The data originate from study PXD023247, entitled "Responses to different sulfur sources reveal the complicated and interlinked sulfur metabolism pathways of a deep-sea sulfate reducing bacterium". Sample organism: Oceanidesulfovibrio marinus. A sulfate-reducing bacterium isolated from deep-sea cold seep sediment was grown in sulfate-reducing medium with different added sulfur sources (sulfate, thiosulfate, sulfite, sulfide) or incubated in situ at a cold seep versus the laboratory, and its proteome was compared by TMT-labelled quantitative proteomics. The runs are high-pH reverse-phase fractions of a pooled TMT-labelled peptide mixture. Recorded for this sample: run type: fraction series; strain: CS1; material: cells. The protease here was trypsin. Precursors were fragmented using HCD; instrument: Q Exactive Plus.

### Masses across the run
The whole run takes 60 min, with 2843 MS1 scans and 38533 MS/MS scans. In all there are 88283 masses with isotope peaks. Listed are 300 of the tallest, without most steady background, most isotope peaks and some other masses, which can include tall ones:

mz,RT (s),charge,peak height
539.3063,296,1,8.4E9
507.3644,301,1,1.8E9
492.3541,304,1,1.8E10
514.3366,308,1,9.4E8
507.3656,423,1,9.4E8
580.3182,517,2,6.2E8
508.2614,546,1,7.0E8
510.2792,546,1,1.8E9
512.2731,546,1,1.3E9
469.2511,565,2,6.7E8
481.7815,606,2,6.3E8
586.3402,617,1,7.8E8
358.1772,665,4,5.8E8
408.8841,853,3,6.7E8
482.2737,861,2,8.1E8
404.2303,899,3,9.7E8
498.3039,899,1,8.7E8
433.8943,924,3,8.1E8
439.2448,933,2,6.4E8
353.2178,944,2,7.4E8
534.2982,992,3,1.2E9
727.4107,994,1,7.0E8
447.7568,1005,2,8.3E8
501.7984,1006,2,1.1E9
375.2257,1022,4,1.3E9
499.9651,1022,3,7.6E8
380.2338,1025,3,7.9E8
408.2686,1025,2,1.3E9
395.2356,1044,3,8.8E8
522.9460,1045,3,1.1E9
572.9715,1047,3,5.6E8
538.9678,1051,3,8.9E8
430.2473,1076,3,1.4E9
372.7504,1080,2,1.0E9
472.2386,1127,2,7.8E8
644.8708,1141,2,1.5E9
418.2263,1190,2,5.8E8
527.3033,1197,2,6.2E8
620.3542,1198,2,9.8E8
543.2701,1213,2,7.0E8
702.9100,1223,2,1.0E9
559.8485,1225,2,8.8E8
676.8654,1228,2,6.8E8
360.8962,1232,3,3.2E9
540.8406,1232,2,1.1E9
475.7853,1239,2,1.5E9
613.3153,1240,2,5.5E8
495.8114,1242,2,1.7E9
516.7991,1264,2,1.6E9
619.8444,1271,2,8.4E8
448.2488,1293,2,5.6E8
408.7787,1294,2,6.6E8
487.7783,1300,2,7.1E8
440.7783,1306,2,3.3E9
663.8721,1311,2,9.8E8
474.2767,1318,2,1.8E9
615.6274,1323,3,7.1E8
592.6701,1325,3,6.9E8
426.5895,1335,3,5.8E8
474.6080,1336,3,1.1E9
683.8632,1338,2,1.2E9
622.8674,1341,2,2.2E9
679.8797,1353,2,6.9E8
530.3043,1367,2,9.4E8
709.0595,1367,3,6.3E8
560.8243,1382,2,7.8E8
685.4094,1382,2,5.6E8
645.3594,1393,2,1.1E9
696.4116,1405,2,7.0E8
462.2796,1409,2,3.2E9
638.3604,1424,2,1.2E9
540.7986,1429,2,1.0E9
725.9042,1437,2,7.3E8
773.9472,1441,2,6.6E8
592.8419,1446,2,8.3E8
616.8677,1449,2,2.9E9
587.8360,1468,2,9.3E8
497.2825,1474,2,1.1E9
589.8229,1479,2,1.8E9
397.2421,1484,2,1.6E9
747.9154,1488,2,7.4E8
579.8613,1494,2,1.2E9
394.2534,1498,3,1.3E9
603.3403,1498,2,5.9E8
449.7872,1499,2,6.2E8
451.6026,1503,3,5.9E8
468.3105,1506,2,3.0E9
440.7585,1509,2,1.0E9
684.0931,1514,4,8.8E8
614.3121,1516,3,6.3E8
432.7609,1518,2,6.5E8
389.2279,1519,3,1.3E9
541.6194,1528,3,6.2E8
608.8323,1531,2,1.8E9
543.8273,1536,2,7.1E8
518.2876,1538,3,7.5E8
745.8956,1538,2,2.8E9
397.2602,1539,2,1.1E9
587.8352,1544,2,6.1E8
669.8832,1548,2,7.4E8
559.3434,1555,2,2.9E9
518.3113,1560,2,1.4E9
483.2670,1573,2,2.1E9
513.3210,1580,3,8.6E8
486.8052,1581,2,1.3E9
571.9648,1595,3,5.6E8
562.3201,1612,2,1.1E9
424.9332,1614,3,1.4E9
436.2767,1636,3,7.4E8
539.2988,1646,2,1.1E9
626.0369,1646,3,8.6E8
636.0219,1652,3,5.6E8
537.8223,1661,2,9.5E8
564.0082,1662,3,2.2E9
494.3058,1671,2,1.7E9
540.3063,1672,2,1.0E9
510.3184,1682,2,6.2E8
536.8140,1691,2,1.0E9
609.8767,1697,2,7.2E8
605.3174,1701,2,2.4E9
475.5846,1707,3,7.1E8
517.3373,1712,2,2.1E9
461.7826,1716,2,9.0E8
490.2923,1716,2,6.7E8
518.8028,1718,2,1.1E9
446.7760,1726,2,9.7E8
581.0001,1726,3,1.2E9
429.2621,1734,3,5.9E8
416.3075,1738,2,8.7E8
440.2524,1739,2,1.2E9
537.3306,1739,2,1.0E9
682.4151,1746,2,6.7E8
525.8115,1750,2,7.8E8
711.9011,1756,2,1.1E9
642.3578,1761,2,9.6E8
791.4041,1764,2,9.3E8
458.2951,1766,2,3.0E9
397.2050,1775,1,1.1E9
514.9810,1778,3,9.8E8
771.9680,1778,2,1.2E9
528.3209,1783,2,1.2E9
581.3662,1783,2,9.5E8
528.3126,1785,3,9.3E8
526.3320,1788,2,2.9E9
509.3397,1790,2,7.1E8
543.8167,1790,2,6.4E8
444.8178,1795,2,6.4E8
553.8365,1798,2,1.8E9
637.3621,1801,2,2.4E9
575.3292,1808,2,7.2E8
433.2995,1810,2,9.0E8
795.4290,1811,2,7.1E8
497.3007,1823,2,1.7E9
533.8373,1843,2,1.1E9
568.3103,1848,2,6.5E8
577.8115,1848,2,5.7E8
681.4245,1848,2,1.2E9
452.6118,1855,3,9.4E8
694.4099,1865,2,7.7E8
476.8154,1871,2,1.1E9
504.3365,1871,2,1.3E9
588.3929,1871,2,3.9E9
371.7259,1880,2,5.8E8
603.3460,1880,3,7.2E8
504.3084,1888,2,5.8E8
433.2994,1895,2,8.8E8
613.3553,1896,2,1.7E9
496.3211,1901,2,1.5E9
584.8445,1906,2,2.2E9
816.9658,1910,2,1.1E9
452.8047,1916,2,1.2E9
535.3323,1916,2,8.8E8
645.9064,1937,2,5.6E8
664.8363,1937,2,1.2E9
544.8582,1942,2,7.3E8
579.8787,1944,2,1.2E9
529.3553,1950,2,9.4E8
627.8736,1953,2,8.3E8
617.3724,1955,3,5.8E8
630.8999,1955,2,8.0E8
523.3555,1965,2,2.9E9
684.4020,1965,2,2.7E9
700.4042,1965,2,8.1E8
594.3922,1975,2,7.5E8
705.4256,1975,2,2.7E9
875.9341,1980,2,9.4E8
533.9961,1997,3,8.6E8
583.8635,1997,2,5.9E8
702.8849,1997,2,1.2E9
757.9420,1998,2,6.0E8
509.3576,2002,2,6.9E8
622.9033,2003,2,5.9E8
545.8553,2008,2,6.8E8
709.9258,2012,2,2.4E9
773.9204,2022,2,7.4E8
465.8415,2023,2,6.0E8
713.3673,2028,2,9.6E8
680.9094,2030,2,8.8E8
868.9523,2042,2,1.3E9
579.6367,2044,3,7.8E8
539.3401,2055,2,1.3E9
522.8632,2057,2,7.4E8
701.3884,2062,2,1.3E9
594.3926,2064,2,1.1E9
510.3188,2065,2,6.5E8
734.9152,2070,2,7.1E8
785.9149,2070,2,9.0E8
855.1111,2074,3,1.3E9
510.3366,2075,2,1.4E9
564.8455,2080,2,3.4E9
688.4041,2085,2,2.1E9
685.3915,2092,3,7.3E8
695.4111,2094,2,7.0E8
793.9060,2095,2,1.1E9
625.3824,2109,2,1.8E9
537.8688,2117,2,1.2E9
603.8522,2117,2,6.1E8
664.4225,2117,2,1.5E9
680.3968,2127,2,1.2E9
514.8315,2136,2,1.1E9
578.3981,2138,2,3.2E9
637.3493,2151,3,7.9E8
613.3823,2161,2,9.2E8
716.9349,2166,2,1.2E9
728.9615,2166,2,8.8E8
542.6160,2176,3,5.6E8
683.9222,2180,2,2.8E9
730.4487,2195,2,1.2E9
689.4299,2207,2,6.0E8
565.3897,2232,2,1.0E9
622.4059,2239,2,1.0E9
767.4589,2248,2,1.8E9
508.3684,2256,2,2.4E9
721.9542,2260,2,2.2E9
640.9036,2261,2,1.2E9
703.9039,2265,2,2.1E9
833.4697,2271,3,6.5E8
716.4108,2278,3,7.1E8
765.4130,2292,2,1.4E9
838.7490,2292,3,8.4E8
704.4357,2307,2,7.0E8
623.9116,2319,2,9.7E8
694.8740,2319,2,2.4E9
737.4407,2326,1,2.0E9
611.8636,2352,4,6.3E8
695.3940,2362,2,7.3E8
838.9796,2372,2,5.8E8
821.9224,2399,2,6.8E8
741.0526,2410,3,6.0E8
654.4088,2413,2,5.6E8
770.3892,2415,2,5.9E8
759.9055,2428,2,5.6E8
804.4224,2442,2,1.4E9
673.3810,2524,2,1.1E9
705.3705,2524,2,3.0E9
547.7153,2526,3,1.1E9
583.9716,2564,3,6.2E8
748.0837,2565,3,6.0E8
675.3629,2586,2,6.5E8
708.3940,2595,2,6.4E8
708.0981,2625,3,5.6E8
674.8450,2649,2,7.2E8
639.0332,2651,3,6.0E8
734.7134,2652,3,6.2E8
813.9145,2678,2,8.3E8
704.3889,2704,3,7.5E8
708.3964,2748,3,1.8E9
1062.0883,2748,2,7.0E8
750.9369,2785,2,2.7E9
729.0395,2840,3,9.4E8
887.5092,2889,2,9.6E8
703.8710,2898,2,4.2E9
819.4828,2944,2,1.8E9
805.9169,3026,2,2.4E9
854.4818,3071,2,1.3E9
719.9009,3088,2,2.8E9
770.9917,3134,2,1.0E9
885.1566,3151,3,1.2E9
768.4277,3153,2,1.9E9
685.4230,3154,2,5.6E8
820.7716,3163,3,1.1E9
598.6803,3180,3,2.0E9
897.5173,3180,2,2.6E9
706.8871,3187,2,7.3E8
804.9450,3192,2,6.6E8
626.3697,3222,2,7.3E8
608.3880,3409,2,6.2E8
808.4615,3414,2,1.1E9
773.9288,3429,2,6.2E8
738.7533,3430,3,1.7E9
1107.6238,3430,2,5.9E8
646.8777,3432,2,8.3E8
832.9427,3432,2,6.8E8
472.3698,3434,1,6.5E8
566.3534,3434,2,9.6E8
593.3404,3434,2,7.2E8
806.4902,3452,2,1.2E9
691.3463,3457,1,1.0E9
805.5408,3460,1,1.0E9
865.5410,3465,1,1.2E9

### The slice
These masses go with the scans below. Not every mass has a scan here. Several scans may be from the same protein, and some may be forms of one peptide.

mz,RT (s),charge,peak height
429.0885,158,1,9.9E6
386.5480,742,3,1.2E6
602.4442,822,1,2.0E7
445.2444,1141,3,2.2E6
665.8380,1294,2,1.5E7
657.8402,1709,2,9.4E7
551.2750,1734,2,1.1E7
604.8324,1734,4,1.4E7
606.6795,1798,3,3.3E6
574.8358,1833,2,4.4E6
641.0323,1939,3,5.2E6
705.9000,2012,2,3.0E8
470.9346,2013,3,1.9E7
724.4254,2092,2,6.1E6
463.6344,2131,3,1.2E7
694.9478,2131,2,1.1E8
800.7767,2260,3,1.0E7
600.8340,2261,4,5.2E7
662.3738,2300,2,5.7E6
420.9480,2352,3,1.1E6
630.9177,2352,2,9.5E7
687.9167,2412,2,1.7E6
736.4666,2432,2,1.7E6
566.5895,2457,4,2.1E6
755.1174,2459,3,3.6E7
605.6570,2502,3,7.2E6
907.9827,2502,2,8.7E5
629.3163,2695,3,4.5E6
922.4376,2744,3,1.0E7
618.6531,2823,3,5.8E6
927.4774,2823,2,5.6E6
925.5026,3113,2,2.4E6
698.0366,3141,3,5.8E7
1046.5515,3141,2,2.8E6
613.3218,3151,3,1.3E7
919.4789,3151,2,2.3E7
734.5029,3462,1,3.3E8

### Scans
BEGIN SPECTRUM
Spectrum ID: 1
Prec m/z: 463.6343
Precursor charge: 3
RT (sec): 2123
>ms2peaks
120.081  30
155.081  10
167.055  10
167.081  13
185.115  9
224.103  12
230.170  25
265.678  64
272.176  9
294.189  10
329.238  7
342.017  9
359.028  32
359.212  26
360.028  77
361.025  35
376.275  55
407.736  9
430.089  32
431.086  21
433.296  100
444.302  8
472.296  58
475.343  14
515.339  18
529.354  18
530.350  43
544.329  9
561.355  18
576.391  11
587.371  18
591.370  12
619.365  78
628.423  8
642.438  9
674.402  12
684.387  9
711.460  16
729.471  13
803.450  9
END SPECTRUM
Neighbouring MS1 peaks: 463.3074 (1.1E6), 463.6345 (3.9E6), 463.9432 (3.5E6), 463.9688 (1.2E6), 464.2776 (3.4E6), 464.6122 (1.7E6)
Sequences that fit: {"(tmt)-VTVLSVQGK(tmt)": "confident"}
Protein: Translational regulator CsrA (csrA, A0A6P1ZGM1)
Ion assignments:
376.275,y1
433.296,y2
561.355,y3
329.238,b1
529.354,b3
642.438,b4
729.471,b5
544.329,y3-NH3
711.460,b5-H2O
230.170,whole tag

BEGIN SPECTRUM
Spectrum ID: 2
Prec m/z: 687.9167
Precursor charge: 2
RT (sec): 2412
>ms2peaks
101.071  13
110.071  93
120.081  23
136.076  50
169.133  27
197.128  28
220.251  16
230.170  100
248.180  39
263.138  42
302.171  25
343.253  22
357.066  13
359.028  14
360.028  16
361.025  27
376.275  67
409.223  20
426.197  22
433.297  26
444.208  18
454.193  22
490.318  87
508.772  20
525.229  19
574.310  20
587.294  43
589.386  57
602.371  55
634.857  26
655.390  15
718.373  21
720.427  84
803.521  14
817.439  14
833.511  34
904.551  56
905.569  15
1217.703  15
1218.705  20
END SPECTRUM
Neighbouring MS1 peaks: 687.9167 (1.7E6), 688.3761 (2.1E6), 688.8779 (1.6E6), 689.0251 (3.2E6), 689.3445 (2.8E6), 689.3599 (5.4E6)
Sequences that fit: not identified

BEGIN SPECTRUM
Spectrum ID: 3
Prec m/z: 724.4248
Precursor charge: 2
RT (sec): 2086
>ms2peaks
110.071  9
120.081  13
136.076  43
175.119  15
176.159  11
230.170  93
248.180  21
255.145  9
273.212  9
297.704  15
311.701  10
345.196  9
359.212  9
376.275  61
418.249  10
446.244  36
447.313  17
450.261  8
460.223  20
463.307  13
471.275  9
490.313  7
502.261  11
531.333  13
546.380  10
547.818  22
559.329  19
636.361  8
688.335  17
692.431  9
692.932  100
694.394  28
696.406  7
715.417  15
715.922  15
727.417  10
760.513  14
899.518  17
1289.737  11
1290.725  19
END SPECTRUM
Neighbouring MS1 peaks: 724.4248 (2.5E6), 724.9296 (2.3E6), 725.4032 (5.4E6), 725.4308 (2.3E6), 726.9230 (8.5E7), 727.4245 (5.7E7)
Sequences that fit: {"(tmt)-DDIDTIVAK(tmt)": "confident"}
Protein: Aspartate aminotransferase family protein (E8L03_14020, A0ABX6NJX7)
Ion assignments:
376.275,y1
447.313,y2
546.380,y3
760.513,y5
345.196,b1
460.223,b2
688.335,b4
715.417,parent-H2O 2+
230.170,whole tag
715.922,parent-H2O 2+ isotope

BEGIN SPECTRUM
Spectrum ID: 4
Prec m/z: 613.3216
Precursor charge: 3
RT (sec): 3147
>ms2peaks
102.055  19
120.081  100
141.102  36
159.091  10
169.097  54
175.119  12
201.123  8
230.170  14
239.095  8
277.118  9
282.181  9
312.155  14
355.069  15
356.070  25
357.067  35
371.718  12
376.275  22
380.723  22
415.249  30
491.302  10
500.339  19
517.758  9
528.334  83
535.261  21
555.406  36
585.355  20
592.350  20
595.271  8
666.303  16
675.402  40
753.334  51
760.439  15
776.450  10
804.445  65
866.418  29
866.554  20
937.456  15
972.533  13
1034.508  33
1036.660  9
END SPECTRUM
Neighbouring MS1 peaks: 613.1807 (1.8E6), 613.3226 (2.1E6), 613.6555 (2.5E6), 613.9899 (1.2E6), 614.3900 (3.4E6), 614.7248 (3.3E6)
Sequences that fit: {"(tmt)-ANIFEPALSMSWSR": "confident"}
Protein: pyruvate carboxylase (E8L03_04525, A0ABX6NCB6)
Ion assignments:
175.119,y1
535.261,y4
666.303,y5
753.334,y6
866.418,y7
937.456,y8
1034.508,y9
517.758,y9 2+
415.249,b2
528.334,b3
675.402,b4
804.445,b5
972.533,b7
500.339,a3
776.450,a5
141.102,internal-PA-CO
169.097,internal-PA
201.123,internal-LS
277.118,internal-FE
282.181,internal-PAL
102.055,immonium E
120.081,immonium F
159.091,immonium W
230.170,whole tag

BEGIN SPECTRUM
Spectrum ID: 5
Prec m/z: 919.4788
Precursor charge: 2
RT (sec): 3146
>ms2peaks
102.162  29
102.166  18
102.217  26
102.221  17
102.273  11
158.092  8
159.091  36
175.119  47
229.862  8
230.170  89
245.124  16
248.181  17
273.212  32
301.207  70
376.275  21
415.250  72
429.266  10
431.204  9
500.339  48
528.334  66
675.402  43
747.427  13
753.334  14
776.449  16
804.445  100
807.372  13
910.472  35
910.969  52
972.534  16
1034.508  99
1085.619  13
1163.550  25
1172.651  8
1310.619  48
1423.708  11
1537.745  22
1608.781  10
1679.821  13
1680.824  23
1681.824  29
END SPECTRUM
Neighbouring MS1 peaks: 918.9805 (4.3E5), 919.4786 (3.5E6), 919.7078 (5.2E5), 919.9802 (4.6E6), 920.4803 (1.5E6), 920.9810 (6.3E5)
Same neutral mass as scan 4, at another charge and at about the same time. Recurring here: that scan's b2, b3, b4, b5, b7, y1, y6 and y9.
Sequences that fit: {"(tmt)-ANIFEPALSMSWSR": "confident"}
Protein: pyruvate carboxylase (E8L03_04525, A0ABX6NCB6)
Ion assignments:
175.119,y1
753.334,y6
1034.508,y9
1163.550,y10
1310.619,y11
1423.708,y12
1537.745,y13
301.207,b1
415.250,b2
528.334,b3
675.402,b4
804.445,b5
972.534,b7
1085.619,b8
1172.651,b9
158.092,y1-NH3
245.124,y2-NH3
431.204,y3-NH3
273.212,a1
500.339,a3
776.449,a5
910.472,parent-H2O 2+
910.969,parent-NH3 2+
159.091,immonium W
230.170,whole tag

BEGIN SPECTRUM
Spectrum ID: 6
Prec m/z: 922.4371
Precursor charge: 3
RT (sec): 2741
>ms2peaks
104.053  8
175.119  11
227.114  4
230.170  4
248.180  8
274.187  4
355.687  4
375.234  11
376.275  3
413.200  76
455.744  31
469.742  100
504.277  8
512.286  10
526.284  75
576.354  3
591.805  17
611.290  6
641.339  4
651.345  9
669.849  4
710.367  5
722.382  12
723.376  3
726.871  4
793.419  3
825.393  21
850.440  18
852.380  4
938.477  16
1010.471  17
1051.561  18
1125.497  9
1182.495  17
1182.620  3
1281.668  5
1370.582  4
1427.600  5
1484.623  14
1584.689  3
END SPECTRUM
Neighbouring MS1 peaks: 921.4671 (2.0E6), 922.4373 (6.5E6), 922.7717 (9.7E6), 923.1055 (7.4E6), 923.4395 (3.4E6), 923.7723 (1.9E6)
Sequences that fit: no peptide assigned

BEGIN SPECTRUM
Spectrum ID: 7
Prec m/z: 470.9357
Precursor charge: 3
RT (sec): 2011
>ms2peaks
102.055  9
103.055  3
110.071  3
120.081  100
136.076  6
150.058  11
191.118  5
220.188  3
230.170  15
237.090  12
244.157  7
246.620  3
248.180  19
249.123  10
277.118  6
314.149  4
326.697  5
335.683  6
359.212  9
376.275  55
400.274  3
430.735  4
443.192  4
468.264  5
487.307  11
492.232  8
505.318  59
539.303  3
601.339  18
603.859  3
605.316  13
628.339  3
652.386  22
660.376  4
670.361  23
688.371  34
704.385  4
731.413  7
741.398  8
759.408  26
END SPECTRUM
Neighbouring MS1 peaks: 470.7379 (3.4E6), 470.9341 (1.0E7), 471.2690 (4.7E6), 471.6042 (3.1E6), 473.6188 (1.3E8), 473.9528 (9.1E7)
Sequences that fit: {"(tmt)-ELESAFEK(tmt)": "confident"}
Protein: pyruvate carboxylase (E8L03_04525, A0ABX6NCB6)
Ion assignments:
376.275,y1
505.318,y2
652.386,y3
326.697,y3 2+
359.212,b1
601.339,b3
688.371,b4
759.408,b5
487.307,y2-H2O
244.157,y2-H2O 2+
670.361,b4-H2O
741.398,b5-H2O
660.376,a4
731.413,a5
249.123,internal-FE-CO
277.118,internal-FE
102.055,immonium E
120.081,immonium F
230.170,whole tag

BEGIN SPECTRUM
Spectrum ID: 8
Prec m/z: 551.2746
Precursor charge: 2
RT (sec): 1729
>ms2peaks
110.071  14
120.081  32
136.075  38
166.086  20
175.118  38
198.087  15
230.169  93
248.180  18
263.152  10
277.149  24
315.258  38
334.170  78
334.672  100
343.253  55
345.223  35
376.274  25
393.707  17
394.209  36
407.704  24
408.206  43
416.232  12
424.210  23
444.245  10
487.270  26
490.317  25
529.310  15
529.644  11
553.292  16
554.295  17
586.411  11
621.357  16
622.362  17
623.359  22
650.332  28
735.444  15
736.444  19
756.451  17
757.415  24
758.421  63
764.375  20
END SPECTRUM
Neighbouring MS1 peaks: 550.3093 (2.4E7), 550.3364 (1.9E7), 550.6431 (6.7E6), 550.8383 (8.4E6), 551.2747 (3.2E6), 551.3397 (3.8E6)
Sequences that fit: {"(tmt)-AGEYNTAF": "tentative"}
Protein: pyruvate carboxylase (E8L03_04525, A0ABX6NCB6), if the peptide is right
Ion assignments:
166.086,y1
487.270,b3
650.332,b4
764.375,b5
120.081,immonium F
136.075,immonium Y
230.169,whole tag

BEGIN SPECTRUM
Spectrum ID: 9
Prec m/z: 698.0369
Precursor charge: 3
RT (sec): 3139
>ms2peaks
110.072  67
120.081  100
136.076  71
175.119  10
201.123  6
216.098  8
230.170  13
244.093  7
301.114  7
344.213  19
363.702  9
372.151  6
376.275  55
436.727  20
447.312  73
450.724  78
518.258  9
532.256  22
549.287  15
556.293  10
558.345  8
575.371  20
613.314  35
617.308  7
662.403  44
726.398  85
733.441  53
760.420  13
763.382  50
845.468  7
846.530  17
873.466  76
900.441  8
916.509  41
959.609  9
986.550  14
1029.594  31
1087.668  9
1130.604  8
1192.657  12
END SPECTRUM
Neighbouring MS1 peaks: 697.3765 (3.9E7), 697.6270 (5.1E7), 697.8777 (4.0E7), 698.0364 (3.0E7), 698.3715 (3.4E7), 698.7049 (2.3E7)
Sequences that fit: {"(tmt)-GFDVDHYLGVTEEILR": "confident"}
Protein: pyruvate carboxylase (E8L03_04525, A0ABX6NCB6)
Ion assignments:
175.119,y1
760.420,y6
916.509,y8
1029.594,y9
1192.657,y10
549.287,b3
763.382,b5
900.441,b6
450.724,b6 2+
532.256,b7 2+
617.308,b9 2+
201.123,internal-VT
110.072,immonium H
120.081,immonium F
136.076,immonium Y
230.170,whole tag
Another precursor seems to contribute: (tmt)-NPDGLFISGYYNEGALIASQAK(tmt) (4+), giving y1 376.275, y2 447.312, b3 556.293, y3 575.371, b4 613.314, y4 662.403, b5 726.398, y5 733.441, y6 846.530, b6 873.466, y7 959.609, b7 986.550, y9 1087.668, b9 1130.604

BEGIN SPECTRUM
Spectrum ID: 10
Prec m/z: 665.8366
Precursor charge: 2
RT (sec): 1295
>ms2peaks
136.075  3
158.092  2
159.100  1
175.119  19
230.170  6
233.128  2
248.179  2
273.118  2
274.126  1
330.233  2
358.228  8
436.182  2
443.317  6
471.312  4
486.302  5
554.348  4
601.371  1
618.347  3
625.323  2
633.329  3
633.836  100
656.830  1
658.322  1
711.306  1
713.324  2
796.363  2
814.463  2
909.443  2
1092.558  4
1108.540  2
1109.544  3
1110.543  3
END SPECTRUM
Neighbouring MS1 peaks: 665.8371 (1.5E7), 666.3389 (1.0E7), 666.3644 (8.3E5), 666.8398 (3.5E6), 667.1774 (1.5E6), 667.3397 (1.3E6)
Sequences that fit: {"(tmt)-QIM(ox)PYYDR": "confident"}
Protein: pyruvate carboxylase (E8L03_04525, A0ABX6NCB6)
Ion assignments:
175.119,y1
713.324,y5
358.228,b1
471.312,b2
618.347,b3
158.092,y1-NH3
273.118,y2-NH3
436.182,y3-NH3
796.363,y6-CH4SO
909.443,y7-CH4SO
554.348,b3-CH4SO
814.463,b5-CH4SO
1092.558,b7-CH4SO
330.233,a1
443.317,a2
633.836,parent-CH4SO 2+
656.830,parent-H2O 2+
136.075,immonium Y
230.170,whole tag

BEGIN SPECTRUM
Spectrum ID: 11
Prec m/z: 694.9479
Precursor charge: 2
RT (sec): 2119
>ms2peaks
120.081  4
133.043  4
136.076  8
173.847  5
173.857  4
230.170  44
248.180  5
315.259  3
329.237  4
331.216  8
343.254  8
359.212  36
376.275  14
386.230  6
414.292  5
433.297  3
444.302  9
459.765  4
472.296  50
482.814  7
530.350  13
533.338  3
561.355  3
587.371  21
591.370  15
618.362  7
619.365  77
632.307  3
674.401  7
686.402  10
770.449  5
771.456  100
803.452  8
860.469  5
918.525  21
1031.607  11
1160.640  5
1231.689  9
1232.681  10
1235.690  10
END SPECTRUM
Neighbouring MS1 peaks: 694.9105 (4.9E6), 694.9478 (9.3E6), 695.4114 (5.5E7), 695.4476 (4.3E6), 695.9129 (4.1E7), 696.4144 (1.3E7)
Same neutral mass as scan 1, in a different charge state and at about the same time. Shared peaks include that scan's b1, y1, y2 and y3.
Sequences that fit: {"(tmt)-VTVLSVQGK(tmt)": "fairly confident"}
Protein: Translational regulator CsrA (csrA, A0A6P1ZGM1)
Ion assignments:
376.275,y1
433.297,y2
561.355,y3
329.237,b1
230.170,whole tag

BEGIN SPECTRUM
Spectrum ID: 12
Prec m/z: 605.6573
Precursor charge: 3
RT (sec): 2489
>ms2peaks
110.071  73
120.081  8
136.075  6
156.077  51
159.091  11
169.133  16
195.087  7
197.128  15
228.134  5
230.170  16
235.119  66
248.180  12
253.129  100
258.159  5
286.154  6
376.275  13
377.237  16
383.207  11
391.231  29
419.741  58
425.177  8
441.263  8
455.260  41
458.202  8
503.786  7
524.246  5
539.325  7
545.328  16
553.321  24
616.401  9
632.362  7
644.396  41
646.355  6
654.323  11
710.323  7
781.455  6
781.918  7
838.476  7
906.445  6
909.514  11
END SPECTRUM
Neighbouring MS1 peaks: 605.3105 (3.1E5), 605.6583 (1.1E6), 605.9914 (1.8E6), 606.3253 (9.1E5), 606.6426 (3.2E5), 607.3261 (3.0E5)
Sequences that fit: {"(tmt)-FPAVHGAPVWVGDPH": "confident"}
Protein: Hydro-lyase (E8L03_06735, A0ABX6NFU8)
Ion assignments:
156.077,y1
253.129,y2
425.177,y4
524.246,y5
710.323,y6
906.445,y8
377.237,b1
545.328,b3
644.396,b4
781.455,b5
391.231,b5 2+
838.476,b6
419.741,b6 2+
909.514,b7
455.260,b7 2+
503.786,b8 2+
553.321,b9 2+
646.355,b10 2+
781.918,b13 2+
235.119,y2-H2O
616.401,a4
169.133,internal-PV-CO
195.087,internal-HG
197.128,internal-PV
258.159,internal-VW-CO
286.154,internal-VW
383.207,internal-PVW
458.202,internal-WVGD
654.323,internal-PVWVGD
110.071,immonium H
120.081,immonium F
159.091,immonium W
230.170,whole tag

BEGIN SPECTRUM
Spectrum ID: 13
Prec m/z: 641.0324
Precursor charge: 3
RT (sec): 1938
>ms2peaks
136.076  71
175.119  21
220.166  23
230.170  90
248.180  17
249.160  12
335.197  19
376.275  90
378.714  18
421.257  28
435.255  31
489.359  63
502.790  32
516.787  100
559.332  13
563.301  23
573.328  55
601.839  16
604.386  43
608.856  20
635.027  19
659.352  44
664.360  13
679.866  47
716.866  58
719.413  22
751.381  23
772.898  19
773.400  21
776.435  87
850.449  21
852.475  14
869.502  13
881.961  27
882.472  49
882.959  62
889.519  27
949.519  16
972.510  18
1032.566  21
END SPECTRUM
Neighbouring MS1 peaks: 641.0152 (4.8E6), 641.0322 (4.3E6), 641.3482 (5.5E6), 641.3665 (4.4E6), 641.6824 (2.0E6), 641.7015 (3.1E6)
Sequences that fit: {"(tmt)-RPGESLYLGDDIK(tmt)": "confident"}
Protein: Translational regulator CsrA (csrA, A0A6P1ZGM1)
Ion assignments:
376.275,y1
489.359,y2
604.386,y3
719.413,y4
776.435,y5
889.519,y6
335.197,b4 2+
378.714,b5 2+
869.502,b6
435.255,b6 2+
1032.566,b7
516.787,b7 2+
573.328,b8 2+
601.839,b9 2+
659.352,b10 2+
716.866,b11 2+
852.475,b6-NH3
635.027,parent-H2O 3+
136.076,immonium Y
230.170,whole tag

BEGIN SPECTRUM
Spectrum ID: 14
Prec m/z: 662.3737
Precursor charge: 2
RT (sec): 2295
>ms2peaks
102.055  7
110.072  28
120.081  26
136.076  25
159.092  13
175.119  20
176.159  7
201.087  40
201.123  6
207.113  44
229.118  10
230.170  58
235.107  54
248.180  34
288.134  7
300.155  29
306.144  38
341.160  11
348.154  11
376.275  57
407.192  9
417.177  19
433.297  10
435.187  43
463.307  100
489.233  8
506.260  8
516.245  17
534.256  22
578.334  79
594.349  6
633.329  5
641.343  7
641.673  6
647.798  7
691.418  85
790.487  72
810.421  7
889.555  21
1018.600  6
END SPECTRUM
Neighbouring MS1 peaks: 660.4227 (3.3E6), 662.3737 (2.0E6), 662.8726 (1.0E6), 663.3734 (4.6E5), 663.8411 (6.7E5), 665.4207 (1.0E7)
Sequences that fit: {"SFAEVVLDSK(tmt)": "confident"}
Protein: pyruvate carboxylase (E8L03_04525, A0ABX6NCB6)
Ion assignments:
376.275,y1
463.307,y2
578.334,y3
691.418,y4
790.487,y5
889.555,y6
1018.600,y7
235.107,b2
306.144,b3
435.187,b4
534.256,b5
633.329,b6
288.134,b3-H2O
417.177,b4-H2O
516.245,b5-H2O
207.113,a2
407.192,a4
506.260,a5
201.087,internal-AE
201.123,internal-EV-CO
229.118,internal-EV
300.155,internal-AEV
348.154,internal-FAE
102.055,immonium E
120.081,immonium F
230.170,whole tag

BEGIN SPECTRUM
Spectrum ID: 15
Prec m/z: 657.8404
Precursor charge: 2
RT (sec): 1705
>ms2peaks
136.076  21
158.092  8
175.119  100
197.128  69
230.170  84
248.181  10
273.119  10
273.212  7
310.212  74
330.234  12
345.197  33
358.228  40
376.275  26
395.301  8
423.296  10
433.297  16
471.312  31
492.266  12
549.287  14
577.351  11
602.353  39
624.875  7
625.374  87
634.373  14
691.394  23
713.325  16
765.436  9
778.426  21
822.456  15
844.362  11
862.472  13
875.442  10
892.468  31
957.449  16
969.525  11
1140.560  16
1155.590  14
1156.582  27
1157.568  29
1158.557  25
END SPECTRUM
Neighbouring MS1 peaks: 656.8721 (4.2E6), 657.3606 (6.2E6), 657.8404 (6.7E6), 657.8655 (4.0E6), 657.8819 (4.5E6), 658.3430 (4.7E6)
Against scan 10, the neutral mass is about 15.99 Da lighter. The peaks in common include that scan's b1, b2, y1 and y5. Shifted by that mass: that scan's b3 to 602.353.
Sequences that fit: {"(tmt)-QIMPYYDR": "confident"}
Protein: pyruvate carboxylase (E8L03_04525, A0ABX6NCB6)
Ion assignments:
175.119,y1
713.325,y5
844.362,y6
957.449,y7
358.228,b1
471.312,b2
602.353,b3
862.472,b5
1140.560,b7
158.092,y1-NH3
273.119,y2-NH3
330.234,a1
136.076,immonium Y
230.170,whole tag
Another precursor seems to contribute: (tmt)-DFGPYEK(tmt) (2+), giving y1 376.275, b2 492.266, b3 549.287, y4 765.436, y5 822.456, y6 969.525

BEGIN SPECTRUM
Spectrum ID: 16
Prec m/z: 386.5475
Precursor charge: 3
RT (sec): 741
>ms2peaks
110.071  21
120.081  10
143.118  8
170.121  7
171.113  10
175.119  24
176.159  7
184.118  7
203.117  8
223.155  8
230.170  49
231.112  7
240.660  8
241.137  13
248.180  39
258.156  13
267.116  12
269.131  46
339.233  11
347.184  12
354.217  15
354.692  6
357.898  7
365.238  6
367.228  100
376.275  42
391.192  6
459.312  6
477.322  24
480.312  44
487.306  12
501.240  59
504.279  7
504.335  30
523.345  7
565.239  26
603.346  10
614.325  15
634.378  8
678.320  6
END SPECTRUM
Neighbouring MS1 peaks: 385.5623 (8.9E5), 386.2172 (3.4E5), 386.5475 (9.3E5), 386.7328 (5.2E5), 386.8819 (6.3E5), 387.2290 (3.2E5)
Sequences that fit: {"(tmt)-HILGGEM(ox)R": "confident"}
Protein: histidine kinase (DQK91_12765, A0A6P1ZFT5)
Ion assignments:
175.119,y1
565.239,y5
678.320,y6
367.228,b1
184.118,b1 2+
480.312,b2
240.660,b2 2+
258.156,y2-CH4SO
501.240,y5-CH4SO
614.325,y6-CH4SO
339.233,a1
110.071,immonium H
230.170,whole tag

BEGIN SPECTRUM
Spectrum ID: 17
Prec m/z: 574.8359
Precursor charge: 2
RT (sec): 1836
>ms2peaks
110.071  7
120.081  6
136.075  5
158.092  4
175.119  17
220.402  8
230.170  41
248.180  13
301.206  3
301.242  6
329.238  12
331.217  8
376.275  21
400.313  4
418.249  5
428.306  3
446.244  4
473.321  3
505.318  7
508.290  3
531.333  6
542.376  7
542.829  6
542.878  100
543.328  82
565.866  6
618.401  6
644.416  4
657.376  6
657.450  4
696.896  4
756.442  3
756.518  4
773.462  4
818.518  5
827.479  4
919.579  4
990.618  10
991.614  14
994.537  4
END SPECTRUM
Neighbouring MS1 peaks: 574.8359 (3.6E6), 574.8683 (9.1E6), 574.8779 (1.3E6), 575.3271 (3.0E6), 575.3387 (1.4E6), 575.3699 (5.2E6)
Sequences that fit: {"(tmt)-ALGGEVAFR": "fairly confident"}
Protein: Flagellar basal body P-ring formation protein FlgA (flgA, A0ABX6NLW0)
Ion assignments:
175.119,y1
301.206,b1
657.376,b5
756.442,b6
827.479,b7
158.092,y1-NH3
120.081,immonium F
230.170,whole tag

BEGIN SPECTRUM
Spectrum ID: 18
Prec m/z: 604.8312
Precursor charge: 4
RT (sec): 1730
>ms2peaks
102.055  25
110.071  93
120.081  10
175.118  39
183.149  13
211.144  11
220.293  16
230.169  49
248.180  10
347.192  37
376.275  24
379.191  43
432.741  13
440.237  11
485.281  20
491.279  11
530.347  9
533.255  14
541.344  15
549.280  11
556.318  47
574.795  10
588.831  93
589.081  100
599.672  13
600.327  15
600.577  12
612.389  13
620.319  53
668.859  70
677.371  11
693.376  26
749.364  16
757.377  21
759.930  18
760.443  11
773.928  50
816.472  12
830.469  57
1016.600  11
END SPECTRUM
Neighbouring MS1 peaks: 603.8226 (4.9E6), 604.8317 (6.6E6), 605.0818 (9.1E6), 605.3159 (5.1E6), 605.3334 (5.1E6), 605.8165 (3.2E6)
Sequences that fit: {"(tmt)-FNEEETK(tmt)PLLHAM(ox)QVR": "confident"}
Protein: pyruvate carboxylase (E8L03_04525, A0ABX6NCB6)
Ion assignments:
175.118,y1
549.280,y4
757.377,y6
379.191,y6 2+
491.279,b2
620.319,b3
749.364,b4
668.859,b7 2+
773.928,b9 2+
830.469,b10 2+
599.672,b11 3+
485.281,y4-CH4SO
556.318,y5-CH4SO
693.376,y6-CH4SO
347.192,y6-CH4SO 2+
1016.600,y9-CH4SO
588.831,parent-CH4SO 4+
600.327,parent-H2O 4+
600.577,parent-NH3 4+
183.149,internal-PL-CO
211.144,internal-PL
102.055,immonium E
110.071,immonium H
120.081,immonium F
230.169,whole tag
589.081,parent-CH4SO 4+ isotope

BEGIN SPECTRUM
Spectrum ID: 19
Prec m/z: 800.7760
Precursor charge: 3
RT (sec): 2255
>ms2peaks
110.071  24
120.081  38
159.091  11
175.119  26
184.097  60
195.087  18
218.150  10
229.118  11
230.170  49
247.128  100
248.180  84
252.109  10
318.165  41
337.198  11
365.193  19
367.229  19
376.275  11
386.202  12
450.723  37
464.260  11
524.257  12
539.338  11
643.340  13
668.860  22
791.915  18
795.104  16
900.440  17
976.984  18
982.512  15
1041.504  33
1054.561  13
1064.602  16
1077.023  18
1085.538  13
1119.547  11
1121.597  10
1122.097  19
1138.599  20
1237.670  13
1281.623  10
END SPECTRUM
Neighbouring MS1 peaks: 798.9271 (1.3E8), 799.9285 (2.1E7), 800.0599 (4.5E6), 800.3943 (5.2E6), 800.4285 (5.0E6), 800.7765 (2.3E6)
Sequences that fit: {"(tmt)-FNEEETK(tmt)PLLHAMQVR": "tentative"}
Protein: pyruvate carboxylase (E8L03_04525, A0ABX6NCB6), if the peptide is right
Ion assignments:
175.119,y1
1064.602,y9
668.860,b7 2+
795.104,parent-NH3 3+
110.071,immonium H
120.081,immonium F
230.170,whole tag

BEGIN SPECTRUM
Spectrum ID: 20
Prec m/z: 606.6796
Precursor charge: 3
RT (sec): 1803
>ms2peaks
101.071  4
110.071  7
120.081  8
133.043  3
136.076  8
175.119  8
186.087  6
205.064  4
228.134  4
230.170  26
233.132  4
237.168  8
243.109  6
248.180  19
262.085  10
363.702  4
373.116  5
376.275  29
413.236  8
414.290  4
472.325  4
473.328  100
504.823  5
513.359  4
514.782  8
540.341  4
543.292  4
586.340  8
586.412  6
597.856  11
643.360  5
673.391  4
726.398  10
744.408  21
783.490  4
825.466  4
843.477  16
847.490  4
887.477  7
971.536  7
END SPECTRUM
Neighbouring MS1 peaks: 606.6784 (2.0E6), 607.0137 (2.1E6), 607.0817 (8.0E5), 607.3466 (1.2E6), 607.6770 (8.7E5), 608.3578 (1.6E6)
Sequences that fit: {"(tmt)-AIGDGTVQGGM(ox)IPK(tmt)": "confident"}
Protein: Acetylglutamate kinase (argB, A0A6P1ZMI7)
Ion assignments:
376.275,y1
473.328,y2
237.168,y2 2+
586.412,y3
847.490,y6
414.290,b2
586.340,b4
643.360,b5
744.408,b6
843.477,b7
971.536,b8
783.490,y6-CH4SO
726.398,b6-H2O
825.466,b7-H2O
186.087,internal-QG
205.064,internal-GM(ox)
228.134,internal-VQ
243.109,internal-QGG
262.085,internal-GGM(ox)
101.071,immonium Q
230.170,whole tag

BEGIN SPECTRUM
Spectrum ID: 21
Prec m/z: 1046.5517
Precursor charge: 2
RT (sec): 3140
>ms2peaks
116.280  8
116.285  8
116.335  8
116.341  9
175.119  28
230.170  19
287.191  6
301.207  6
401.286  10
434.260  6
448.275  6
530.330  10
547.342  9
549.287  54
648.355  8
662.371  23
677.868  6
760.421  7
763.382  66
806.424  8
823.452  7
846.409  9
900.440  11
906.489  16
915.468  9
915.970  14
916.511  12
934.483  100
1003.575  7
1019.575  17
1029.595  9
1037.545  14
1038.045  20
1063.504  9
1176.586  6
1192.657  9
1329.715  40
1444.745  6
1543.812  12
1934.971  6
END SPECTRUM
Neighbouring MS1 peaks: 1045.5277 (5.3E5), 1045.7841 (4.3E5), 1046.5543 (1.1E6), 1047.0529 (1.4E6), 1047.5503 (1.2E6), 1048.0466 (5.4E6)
Same neutral mass as scan 9, in a different charge state and at about the same time. The peaks in common include scan 9's b3, b5, b6, y1, y6, y8, y9 and y10.
Sequences that fit: {"(tmt)-GFDVDHYLGVTEEILR": "confident"}
Protein: pyruvate carboxylase (E8L03_04525, A0ABX6NCB6)
Ion assignments:
175.119,y1
401.286,y3
530.330,y4
760.421,y6
916.511,y8
1029.595,y9
1192.657,y10
1329.715,y11
1444.745,y12
1543.812,y13
287.191,b1
434.260,b2
549.287,b3
648.355,b4
763.382,b5
900.440,b6
1063.504,b7
1176.586,b8
846.409,b13 2+
1037.545,parent-H2O 2+
230.170,whole tag
1038.045,parent-H2O 2+ isotope

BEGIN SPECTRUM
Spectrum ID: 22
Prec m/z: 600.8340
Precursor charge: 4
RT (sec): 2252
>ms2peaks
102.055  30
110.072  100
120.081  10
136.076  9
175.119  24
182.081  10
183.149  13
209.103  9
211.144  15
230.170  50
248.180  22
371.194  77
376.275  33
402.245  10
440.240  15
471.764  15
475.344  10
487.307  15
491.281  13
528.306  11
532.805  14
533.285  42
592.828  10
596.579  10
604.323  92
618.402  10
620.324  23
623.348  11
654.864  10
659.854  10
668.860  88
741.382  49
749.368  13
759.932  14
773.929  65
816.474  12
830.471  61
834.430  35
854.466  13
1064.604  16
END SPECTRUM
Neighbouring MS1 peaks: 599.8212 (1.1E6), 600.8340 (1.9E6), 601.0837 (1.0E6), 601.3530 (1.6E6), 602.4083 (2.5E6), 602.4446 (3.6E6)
Against scan 18, the neutral mass is about 15.99 Da lighter. Recurring here: that scan's b2, b3, b4, b7 2+, b9 2+, b10 2+ and y1. Shifted by that mass, divided by the ion's charge: scan 18's y4 to 533.285, y6 to 741.382, y6 2+ to 371.194.
Sequences that fit: {"(tmt)-FNEEETK(tmt)PLLHAMQVR": "confident"}
Protein: pyruvate carboxylase (E8L03_04525, A0ABX6NCB6)
Ion assignments:
175.119,y1
402.245,y3
533.285,y4
604.323,y5
741.382,y6
371.194,y6 2+
854.466,y7
1064.604,y9
532.805,y9 2+
491.281,b2
620.324,b3
749.368,b4
668.860,b7 2+
773.929,b9 2+
830.471,b10 2+
623.348,b12 3+
659.854,b7-H2O 2+
596.579,parent-NH3 4+
183.149,internal-PL-CO
209.103,internal-HA
211.144,internal-PL
102.055,immonium E
110.072,immonium H
120.081,immonium F
230.170,whole tag

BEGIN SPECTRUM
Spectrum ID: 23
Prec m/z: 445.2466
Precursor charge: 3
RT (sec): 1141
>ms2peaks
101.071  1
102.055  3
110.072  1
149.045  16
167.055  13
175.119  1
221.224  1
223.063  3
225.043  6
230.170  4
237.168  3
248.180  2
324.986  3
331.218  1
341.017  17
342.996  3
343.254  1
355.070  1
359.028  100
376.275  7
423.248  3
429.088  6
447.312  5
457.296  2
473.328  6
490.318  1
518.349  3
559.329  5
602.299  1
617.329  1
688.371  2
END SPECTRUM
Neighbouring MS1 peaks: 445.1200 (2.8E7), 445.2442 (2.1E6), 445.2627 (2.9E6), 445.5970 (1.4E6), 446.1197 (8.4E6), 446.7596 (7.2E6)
Sequences that fit: {"(tmt)-INC(cam)EDPK(tmt)": "fairly confident"}
Protein: pyruvate carboxylase (E8L03_04525, A0ABX6NCB6)
Ion assignments:
376.275,y1
473.328,y2
237.168,y2 2+
343.254,b1
457.296,b2
617.329,b3
102.055,immonium E
230.170,whole tag

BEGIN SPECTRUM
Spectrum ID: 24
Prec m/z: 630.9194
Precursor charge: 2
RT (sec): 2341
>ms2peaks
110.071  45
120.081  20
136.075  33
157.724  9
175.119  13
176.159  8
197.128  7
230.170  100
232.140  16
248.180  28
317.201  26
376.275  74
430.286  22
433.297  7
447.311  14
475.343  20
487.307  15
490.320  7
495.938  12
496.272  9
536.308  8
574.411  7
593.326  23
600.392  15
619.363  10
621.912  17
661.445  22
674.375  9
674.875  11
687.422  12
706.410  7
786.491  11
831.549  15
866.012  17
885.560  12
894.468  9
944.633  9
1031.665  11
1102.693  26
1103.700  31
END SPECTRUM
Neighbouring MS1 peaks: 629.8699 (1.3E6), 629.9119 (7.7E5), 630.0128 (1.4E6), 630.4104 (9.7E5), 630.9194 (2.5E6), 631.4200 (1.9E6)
Sequences that fit: {"(tmt)-SLGLSVVK(tmt)": "confident"}
Protein: tRNA (N6-threonylcarbamoyladenosine(37)-N6)-methyltransferase TrmO (tsaA, A0A6P1ZCM4)
Ion assignments:
376.275,y1
475.343,y2
574.411,y3
661.445,y4
831.549,y6
944.633,y7
317.201,b1
430.286,b2
487.307,b3
600.392,b4
687.422,b5
786.491,b6
885.560,b7
621.912,parent-H2O 2+
230.170,whole tag

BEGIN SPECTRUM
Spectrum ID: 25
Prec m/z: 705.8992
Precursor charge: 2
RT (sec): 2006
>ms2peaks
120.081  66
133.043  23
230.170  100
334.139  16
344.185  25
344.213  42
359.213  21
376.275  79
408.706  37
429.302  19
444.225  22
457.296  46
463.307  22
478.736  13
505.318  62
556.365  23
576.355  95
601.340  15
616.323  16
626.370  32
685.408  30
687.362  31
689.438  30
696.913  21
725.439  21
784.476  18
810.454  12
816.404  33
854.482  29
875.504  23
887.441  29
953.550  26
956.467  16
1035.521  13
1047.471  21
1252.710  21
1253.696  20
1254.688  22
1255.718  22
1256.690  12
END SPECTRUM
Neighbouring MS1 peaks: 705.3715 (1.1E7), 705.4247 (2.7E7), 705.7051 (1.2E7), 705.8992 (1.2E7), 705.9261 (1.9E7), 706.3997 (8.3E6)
Same neutral mass as scan 7, in a different charge state and at about the same time. Recurring here: that scan's b1, b3, y1 and y2.
Sequences that fit: {"(tmt)-ELESAFEK(tmt)": "fairly confident"}
Protein: pyruvate carboxylase (E8L03_04525, A0ABX6NCB6)
Ion assignments:
376.275,y1
505.318,y2
810.454,y5
359.213,b1
601.340,b3
1035.521,b7
120.081,immonium F
230.170,whole tag
Another precursor seems to contribute: (tmt)-NIVEVYSK(tmt) (2+), giving b2 457.296, y2 463.307, b3 556.365, y3 626.370, b4 685.408, y4 725.439, b5 784.476, y5 854.482, y6 953.550

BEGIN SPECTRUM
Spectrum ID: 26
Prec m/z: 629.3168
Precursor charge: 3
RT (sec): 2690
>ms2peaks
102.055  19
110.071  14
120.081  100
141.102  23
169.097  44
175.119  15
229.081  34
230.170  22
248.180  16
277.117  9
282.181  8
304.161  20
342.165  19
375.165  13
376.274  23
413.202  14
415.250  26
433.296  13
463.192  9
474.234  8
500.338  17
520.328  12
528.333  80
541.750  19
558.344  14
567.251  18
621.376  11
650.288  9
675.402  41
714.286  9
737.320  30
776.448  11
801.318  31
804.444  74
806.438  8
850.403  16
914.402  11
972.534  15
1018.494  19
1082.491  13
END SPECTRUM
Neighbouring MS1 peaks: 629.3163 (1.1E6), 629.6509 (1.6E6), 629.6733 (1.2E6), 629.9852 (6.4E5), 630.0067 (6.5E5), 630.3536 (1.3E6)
Compared with scan 5, this peptide measures about 47.99 Da heavier. Recurring here: scan 5's b2, b3, b4, b5, b7 and y1. Shifted by that mass: that scan's y6 to 801.318, y9 to 1082.491.
Sequences that fit: {"(tmt)-ANIFEPALSM(ox)SW(diox)SR": "leaning"}
Protein: pyruvate carboxylase (E8L03_04525, A0ABX6NCB6), if the peptide is right
Ion assignments:
175.119,y1
567.251,y4
714.286,y5
801.318,y6
914.402,y7
1082.491,y9
541.750,y9 2+
415.250,b2
528.333,b3
675.402,b4
804.444,b5
972.534,b7
463.192,y3-NH3
650.288,y5-CH4SO
737.320,y6-CH4SO
850.403,y7-CH4SO
1018.494,y9-CH4SO
500.338,a3
776.448,a5
141.102,internal-PA-CO
169.097,internal-PA
277.117,internal-FE
282.181,internal-PAL
102.055,immonium E
120.081,immonium F
230.170,whole tag

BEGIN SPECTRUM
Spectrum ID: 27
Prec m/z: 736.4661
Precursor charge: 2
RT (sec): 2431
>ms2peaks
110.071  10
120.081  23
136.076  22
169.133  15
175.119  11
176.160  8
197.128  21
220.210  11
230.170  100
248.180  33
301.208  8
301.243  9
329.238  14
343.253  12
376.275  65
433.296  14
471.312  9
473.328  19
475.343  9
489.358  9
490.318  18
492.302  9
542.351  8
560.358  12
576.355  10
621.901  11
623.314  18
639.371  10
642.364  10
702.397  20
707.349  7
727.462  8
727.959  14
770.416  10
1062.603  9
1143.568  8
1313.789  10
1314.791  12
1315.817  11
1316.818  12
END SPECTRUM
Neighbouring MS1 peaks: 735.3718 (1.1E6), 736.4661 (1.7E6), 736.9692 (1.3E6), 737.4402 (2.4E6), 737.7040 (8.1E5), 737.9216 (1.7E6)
Sequences that fit: {"(tmt)-PNSLGLSVVK(tmt)": "tentative"}
Protein: tRNA (N6-threonylcarbamoyladenosine(37)-N6)-methyltransferase TrmO (tsaA, A0A6P1ZCM4), if the peptide is right
Ion assignments:
376.275,y1
475.343,y2
727.462,parent-H2O 2+
727.959,parent-NH3 2+
230.170,whole tag

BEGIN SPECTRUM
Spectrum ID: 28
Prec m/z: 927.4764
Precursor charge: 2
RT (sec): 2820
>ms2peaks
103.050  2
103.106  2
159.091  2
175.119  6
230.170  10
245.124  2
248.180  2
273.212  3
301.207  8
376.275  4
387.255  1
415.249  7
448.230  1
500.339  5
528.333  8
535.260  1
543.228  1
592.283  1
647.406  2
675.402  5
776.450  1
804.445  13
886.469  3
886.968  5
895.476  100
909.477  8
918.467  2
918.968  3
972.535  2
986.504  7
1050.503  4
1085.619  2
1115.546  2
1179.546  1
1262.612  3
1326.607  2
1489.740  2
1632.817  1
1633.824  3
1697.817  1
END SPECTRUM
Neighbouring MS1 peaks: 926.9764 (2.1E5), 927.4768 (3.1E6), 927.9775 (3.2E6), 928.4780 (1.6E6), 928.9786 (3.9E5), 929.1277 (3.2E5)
Compared with scan 5, the neutral mass is about 16.00 Da heavier. Recurring here: scan 5's b1, b2, b3, b4, b5, b7, b8 and y1. Moved by the same mass: scan 5's y9 to 1050.503, y10 to 1179.546, y11 to 1326.607.
Sequences that fit: {"(tmt)-ANIFEPALSM(ox)SWSR": "confident"}
Protein: pyruvate carboxylase (E8L03_04525, A0ABX6NCB6)
Ion assignments:
175.119,y1
448.230,y3
535.260,y4
1050.503,y9
1179.546,y10
1326.607,y11
301.207,b1
415.249,b2
528.333,b3
675.402,b4
804.445,b5
972.535,b7
1085.619,b8
245.124,y2-NH3
986.504,y9-CH4SO
1115.546,y10-CH4SO
1262.612,y11-CH4SO
1489.740,y13-CH4SO
273.212,a1
387.255,a2
500.339,a3
647.406,a4
776.450,a5
895.476,parent-CH4SO 2+
918.467,parent-H2O 2+
918.968,parent-NH3 2+
159.091,immonium W
230.170,whole tag

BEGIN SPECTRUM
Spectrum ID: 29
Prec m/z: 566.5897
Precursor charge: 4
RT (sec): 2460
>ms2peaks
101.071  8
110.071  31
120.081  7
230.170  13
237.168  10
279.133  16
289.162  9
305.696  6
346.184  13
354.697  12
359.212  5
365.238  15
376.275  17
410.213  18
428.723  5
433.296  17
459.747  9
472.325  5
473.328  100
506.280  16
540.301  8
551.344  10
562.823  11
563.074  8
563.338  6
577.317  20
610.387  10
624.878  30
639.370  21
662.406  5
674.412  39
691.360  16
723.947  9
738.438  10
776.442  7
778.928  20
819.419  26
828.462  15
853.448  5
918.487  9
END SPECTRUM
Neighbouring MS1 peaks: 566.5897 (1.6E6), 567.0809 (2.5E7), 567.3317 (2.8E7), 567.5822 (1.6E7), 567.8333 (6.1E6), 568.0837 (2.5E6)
Sequences that fit: {"(tmt)-YIGVNPVIVHGGGPQIGK(tmt)": "fairly confident"}
Protein: Acetylglutamate kinase (argB, A0A6P1ZMI7)
Ion assignments:
376.275,y1
433.296,y2
563.338,b3
662.406,b4
776.442,b5
365.238,a1
101.071,immonium Q
110.071,immonium H
230.170,whole tag

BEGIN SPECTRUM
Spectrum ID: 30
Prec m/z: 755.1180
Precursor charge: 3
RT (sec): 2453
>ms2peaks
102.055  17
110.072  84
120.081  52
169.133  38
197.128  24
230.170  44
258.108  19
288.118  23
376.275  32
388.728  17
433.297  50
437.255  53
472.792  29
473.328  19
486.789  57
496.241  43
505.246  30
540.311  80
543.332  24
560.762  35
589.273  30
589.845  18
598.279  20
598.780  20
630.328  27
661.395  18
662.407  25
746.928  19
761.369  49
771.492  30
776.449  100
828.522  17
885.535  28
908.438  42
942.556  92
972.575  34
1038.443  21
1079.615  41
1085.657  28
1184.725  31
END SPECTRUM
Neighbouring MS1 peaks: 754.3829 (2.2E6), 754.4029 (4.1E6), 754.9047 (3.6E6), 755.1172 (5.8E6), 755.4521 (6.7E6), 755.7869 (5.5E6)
The same neutral mass as scan 29, at another charge and at about the same time. Recurring here: that scan's b4, b5, y1 and y2.
Sequences that fit: {"(tmt)-YIGVNPVIVHGGGPQIGK(tmt)": "confident"}
Protein: Acetylglutamate kinase (argB, A0A6P1ZMI7)
Ion assignments:
376.275,y1
433.297,y2
771.492,y5
885.535,y7
942.556,y8
1079.615,y9
540.311,y9 2+
589.845,y10 2+
662.407,b4
776.449,b5
972.575,b7
1085.657,b8
1184.725,b9
661.395,b10 2+
746.928,b13 2+
169.133,internal-PV-CO
197.128,internal-PV
110.072,immonium H
230.170,whole tag

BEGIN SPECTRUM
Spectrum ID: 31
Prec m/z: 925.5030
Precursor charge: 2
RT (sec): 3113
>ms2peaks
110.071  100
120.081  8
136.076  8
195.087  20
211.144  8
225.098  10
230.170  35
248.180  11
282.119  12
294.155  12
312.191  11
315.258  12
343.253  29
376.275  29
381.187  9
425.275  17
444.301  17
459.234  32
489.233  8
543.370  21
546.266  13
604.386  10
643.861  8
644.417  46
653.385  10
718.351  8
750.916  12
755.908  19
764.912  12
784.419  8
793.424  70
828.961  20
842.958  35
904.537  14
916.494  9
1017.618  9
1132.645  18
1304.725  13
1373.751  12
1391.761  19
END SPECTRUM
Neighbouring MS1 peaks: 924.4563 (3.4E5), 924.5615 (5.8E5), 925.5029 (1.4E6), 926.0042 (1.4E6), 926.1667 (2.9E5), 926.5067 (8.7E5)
Sequences that fit: {"(tmt)-LTVTPYLDTASHGVF": "confident"}
Protein: tRNA (N6-threonylcarbamoyladenosine(37)-N6)-methyltransferase TrmO (tsaA, A0A6P1ZCM4)
Ion assignments:
459.234,y4
546.266,y5
718.351,y7
343.253,b1
444.301,b2
543.370,b3
644.417,b4
904.537,b6
1017.618,b7
1132.645,b8
1304.725,b10
1391.761,b11
764.912,b12 2+
793.424,b13 2+
842.958,b14 2+
1373.751,b11-H2O
755.908,b12-H2O 2+
784.419,b13-H2O 2+
315.258,a1
916.494,parent-H2O 2+
195.087,internal-HG
225.098,internal-SH
282.119,internal-SHG
294.155,internal-HGV
381.187,internal-SHGV
489.233,internal-PYLD
110.071,immonium H
120.081,immonium F
136.076,immonium Y
230.170,whole tag

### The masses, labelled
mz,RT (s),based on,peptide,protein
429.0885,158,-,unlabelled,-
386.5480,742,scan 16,(tmt)-HILGGEM(ox)R,histidine kinase (A0A6P1ZFT5)
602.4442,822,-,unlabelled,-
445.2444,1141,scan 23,(tmt)-INC(cam)EDPK(tmt),pyruvate carboxylase (A0ABX6NCB6)
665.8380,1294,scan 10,(tmt)-QIM(ox)PYYDR,pyruvate carboxylase (A0ABX6NCB6)
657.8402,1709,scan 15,(tmt)-QIMPYYDR,pyruvate carboxylase (A0ABX6NCB6)
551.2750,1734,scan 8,(tmt)-AGEYNTAF (uncertain),"pyruvate carboxylase (A0ABX6NCB6), if the peptide is right"
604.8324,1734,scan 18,(tmt)-FNEEETK(tmt)PLLHAM(ox)QVR,pyruvate carboxylase (A0ABX6NCB6)
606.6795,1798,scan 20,(tmt)-AIGDGTVQGGM(ox)IPK(tmt),argB
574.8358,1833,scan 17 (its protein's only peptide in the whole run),(tmt)-ALGGEVAFR,flgA (rests on one peptide)
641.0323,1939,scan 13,(tmt)-RPGESLYLGDDIK(tmt),csrA
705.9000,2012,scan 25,(tmt)-ELESAFEK(tmt),pyruvate carboxylase (A0ABX6NCB6)
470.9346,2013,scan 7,(tmt)-ELESAFEK(tmt),pyruvate carboxylase (A0ABX6NCB6)
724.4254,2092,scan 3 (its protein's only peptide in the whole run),(tmt)-DDIDTIVAK(tmt),Aspartate aminotransferase family protein (A0ABX6NJX7) (rests on one peptide)
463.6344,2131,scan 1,(tmt)-VTVLSVQGK(tmt),csrA
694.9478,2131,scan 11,(tmt)-VTVLSVQGK(tmt),csrA
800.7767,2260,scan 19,(tmt)-FNEEETK(tmt)PLLHAMQVR (uncertain),"pyruvate carboxylase (A0ABX6NCB6), if the peptide is right"
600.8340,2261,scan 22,(tmt)-FNEEETK(tmt)PLLHAMQVR,pyruvate carboxylase (A0ABX6NCB6)
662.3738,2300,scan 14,SFAEVVLDSK(tmt),pyruvate carboxylase (A0ABX6NCB6)
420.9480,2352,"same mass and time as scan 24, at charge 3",(tmt)-SLGLSVVK(tmt),tsaA
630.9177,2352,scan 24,(tmt)-SLGLSVVK(tmt),tsaA
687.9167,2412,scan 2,unlabelled,-
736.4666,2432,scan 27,(tmt)-PNSLGLSVVK(tmt) (uncertain),"tsaA, if the peptide is right"
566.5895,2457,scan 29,(tmt)-YIGVNPVIVHGGGPQIGK(tmt),argB
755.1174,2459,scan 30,(tmt)-YIGVNPVIVHGGGPQIGK(tmt),argB
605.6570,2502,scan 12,(tmt)-FPAVHGAPVWVGDPH,Hydro-lyase (A0ABX6NFU8)
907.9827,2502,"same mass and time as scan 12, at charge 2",(tmt)-FPAVHGAPVWVGDPH,Hydro-lyase (A0ABX6NFU8)
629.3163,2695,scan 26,(tmt)-ANIFEPALSM(ox)SW(diox)SR (uncertain),"pyruvate carboxylase (A0ABX6NCB6), if the peptide is right"
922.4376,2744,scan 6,unlabelled,-
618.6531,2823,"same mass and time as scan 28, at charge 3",(tmt)-ANIFEPALSM(ox)SWSR,pyruvate carboxylase (A0ABX6NCB6)
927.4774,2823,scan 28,(tmt)-ANIFEPALSM(ox)SWSR,pyruvate carboxylase (A0ABX6NCB6)
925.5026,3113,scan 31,(tmt)-LTVTPYLDTASHGVF,tsaA
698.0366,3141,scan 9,(tmt)-GFDVDHYLGVTEEILR,pyruvate carboxylase (A0ABX6NCB6)
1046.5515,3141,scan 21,(tmt)-GFDVDHYLGVTEEILR,pyruvate carboxylase (A0ABX6NCB6)
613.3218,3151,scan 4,(tmt)-ANIFEPALSMSWSR,pyruvate carboxylase (A0ABX6NCB6)
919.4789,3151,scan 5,(tmt)-ANIFEPALSMSWSR,pyruvate carboxylase (A0ABX6NCB6)
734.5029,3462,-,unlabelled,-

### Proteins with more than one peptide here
- Scans 1, 11 and 13: 2 peptides of Translational regulator CsrA (csrA, A0A6P1ZGM1). These scans cover residues 7-28 of its 79 residues.
- Scans 4, 5, 7, 9, 10, 14, 15, 18, 21, 22, 23, 25 and 28: 7 peptides of pyruvate carboxylase (E8L03_04525, A0ABX6NCB6). These scans cover residues 187-194, 336-358, 661-700 and 822-829 of its 1234 residues. Scans 8, 19 and 26 may belong here too.
- Scans 20, 29 and 30: 2 peptides of Acetylglutamate kinase (argB, A0A6P1ZMI7). These scans cover residues 56-73 and 240-253 of its 297 residues.
- Scans 24 and 31: 2 peptides of tRNA (N6-threonylcarbamoyladenosine(37)-N6)-methyltransferase TrmO (tsaA, A0A6P1ZCM4). These scans cover residues 68-82 and 92-99 of its 173 residues. Scan 27 may belong here too.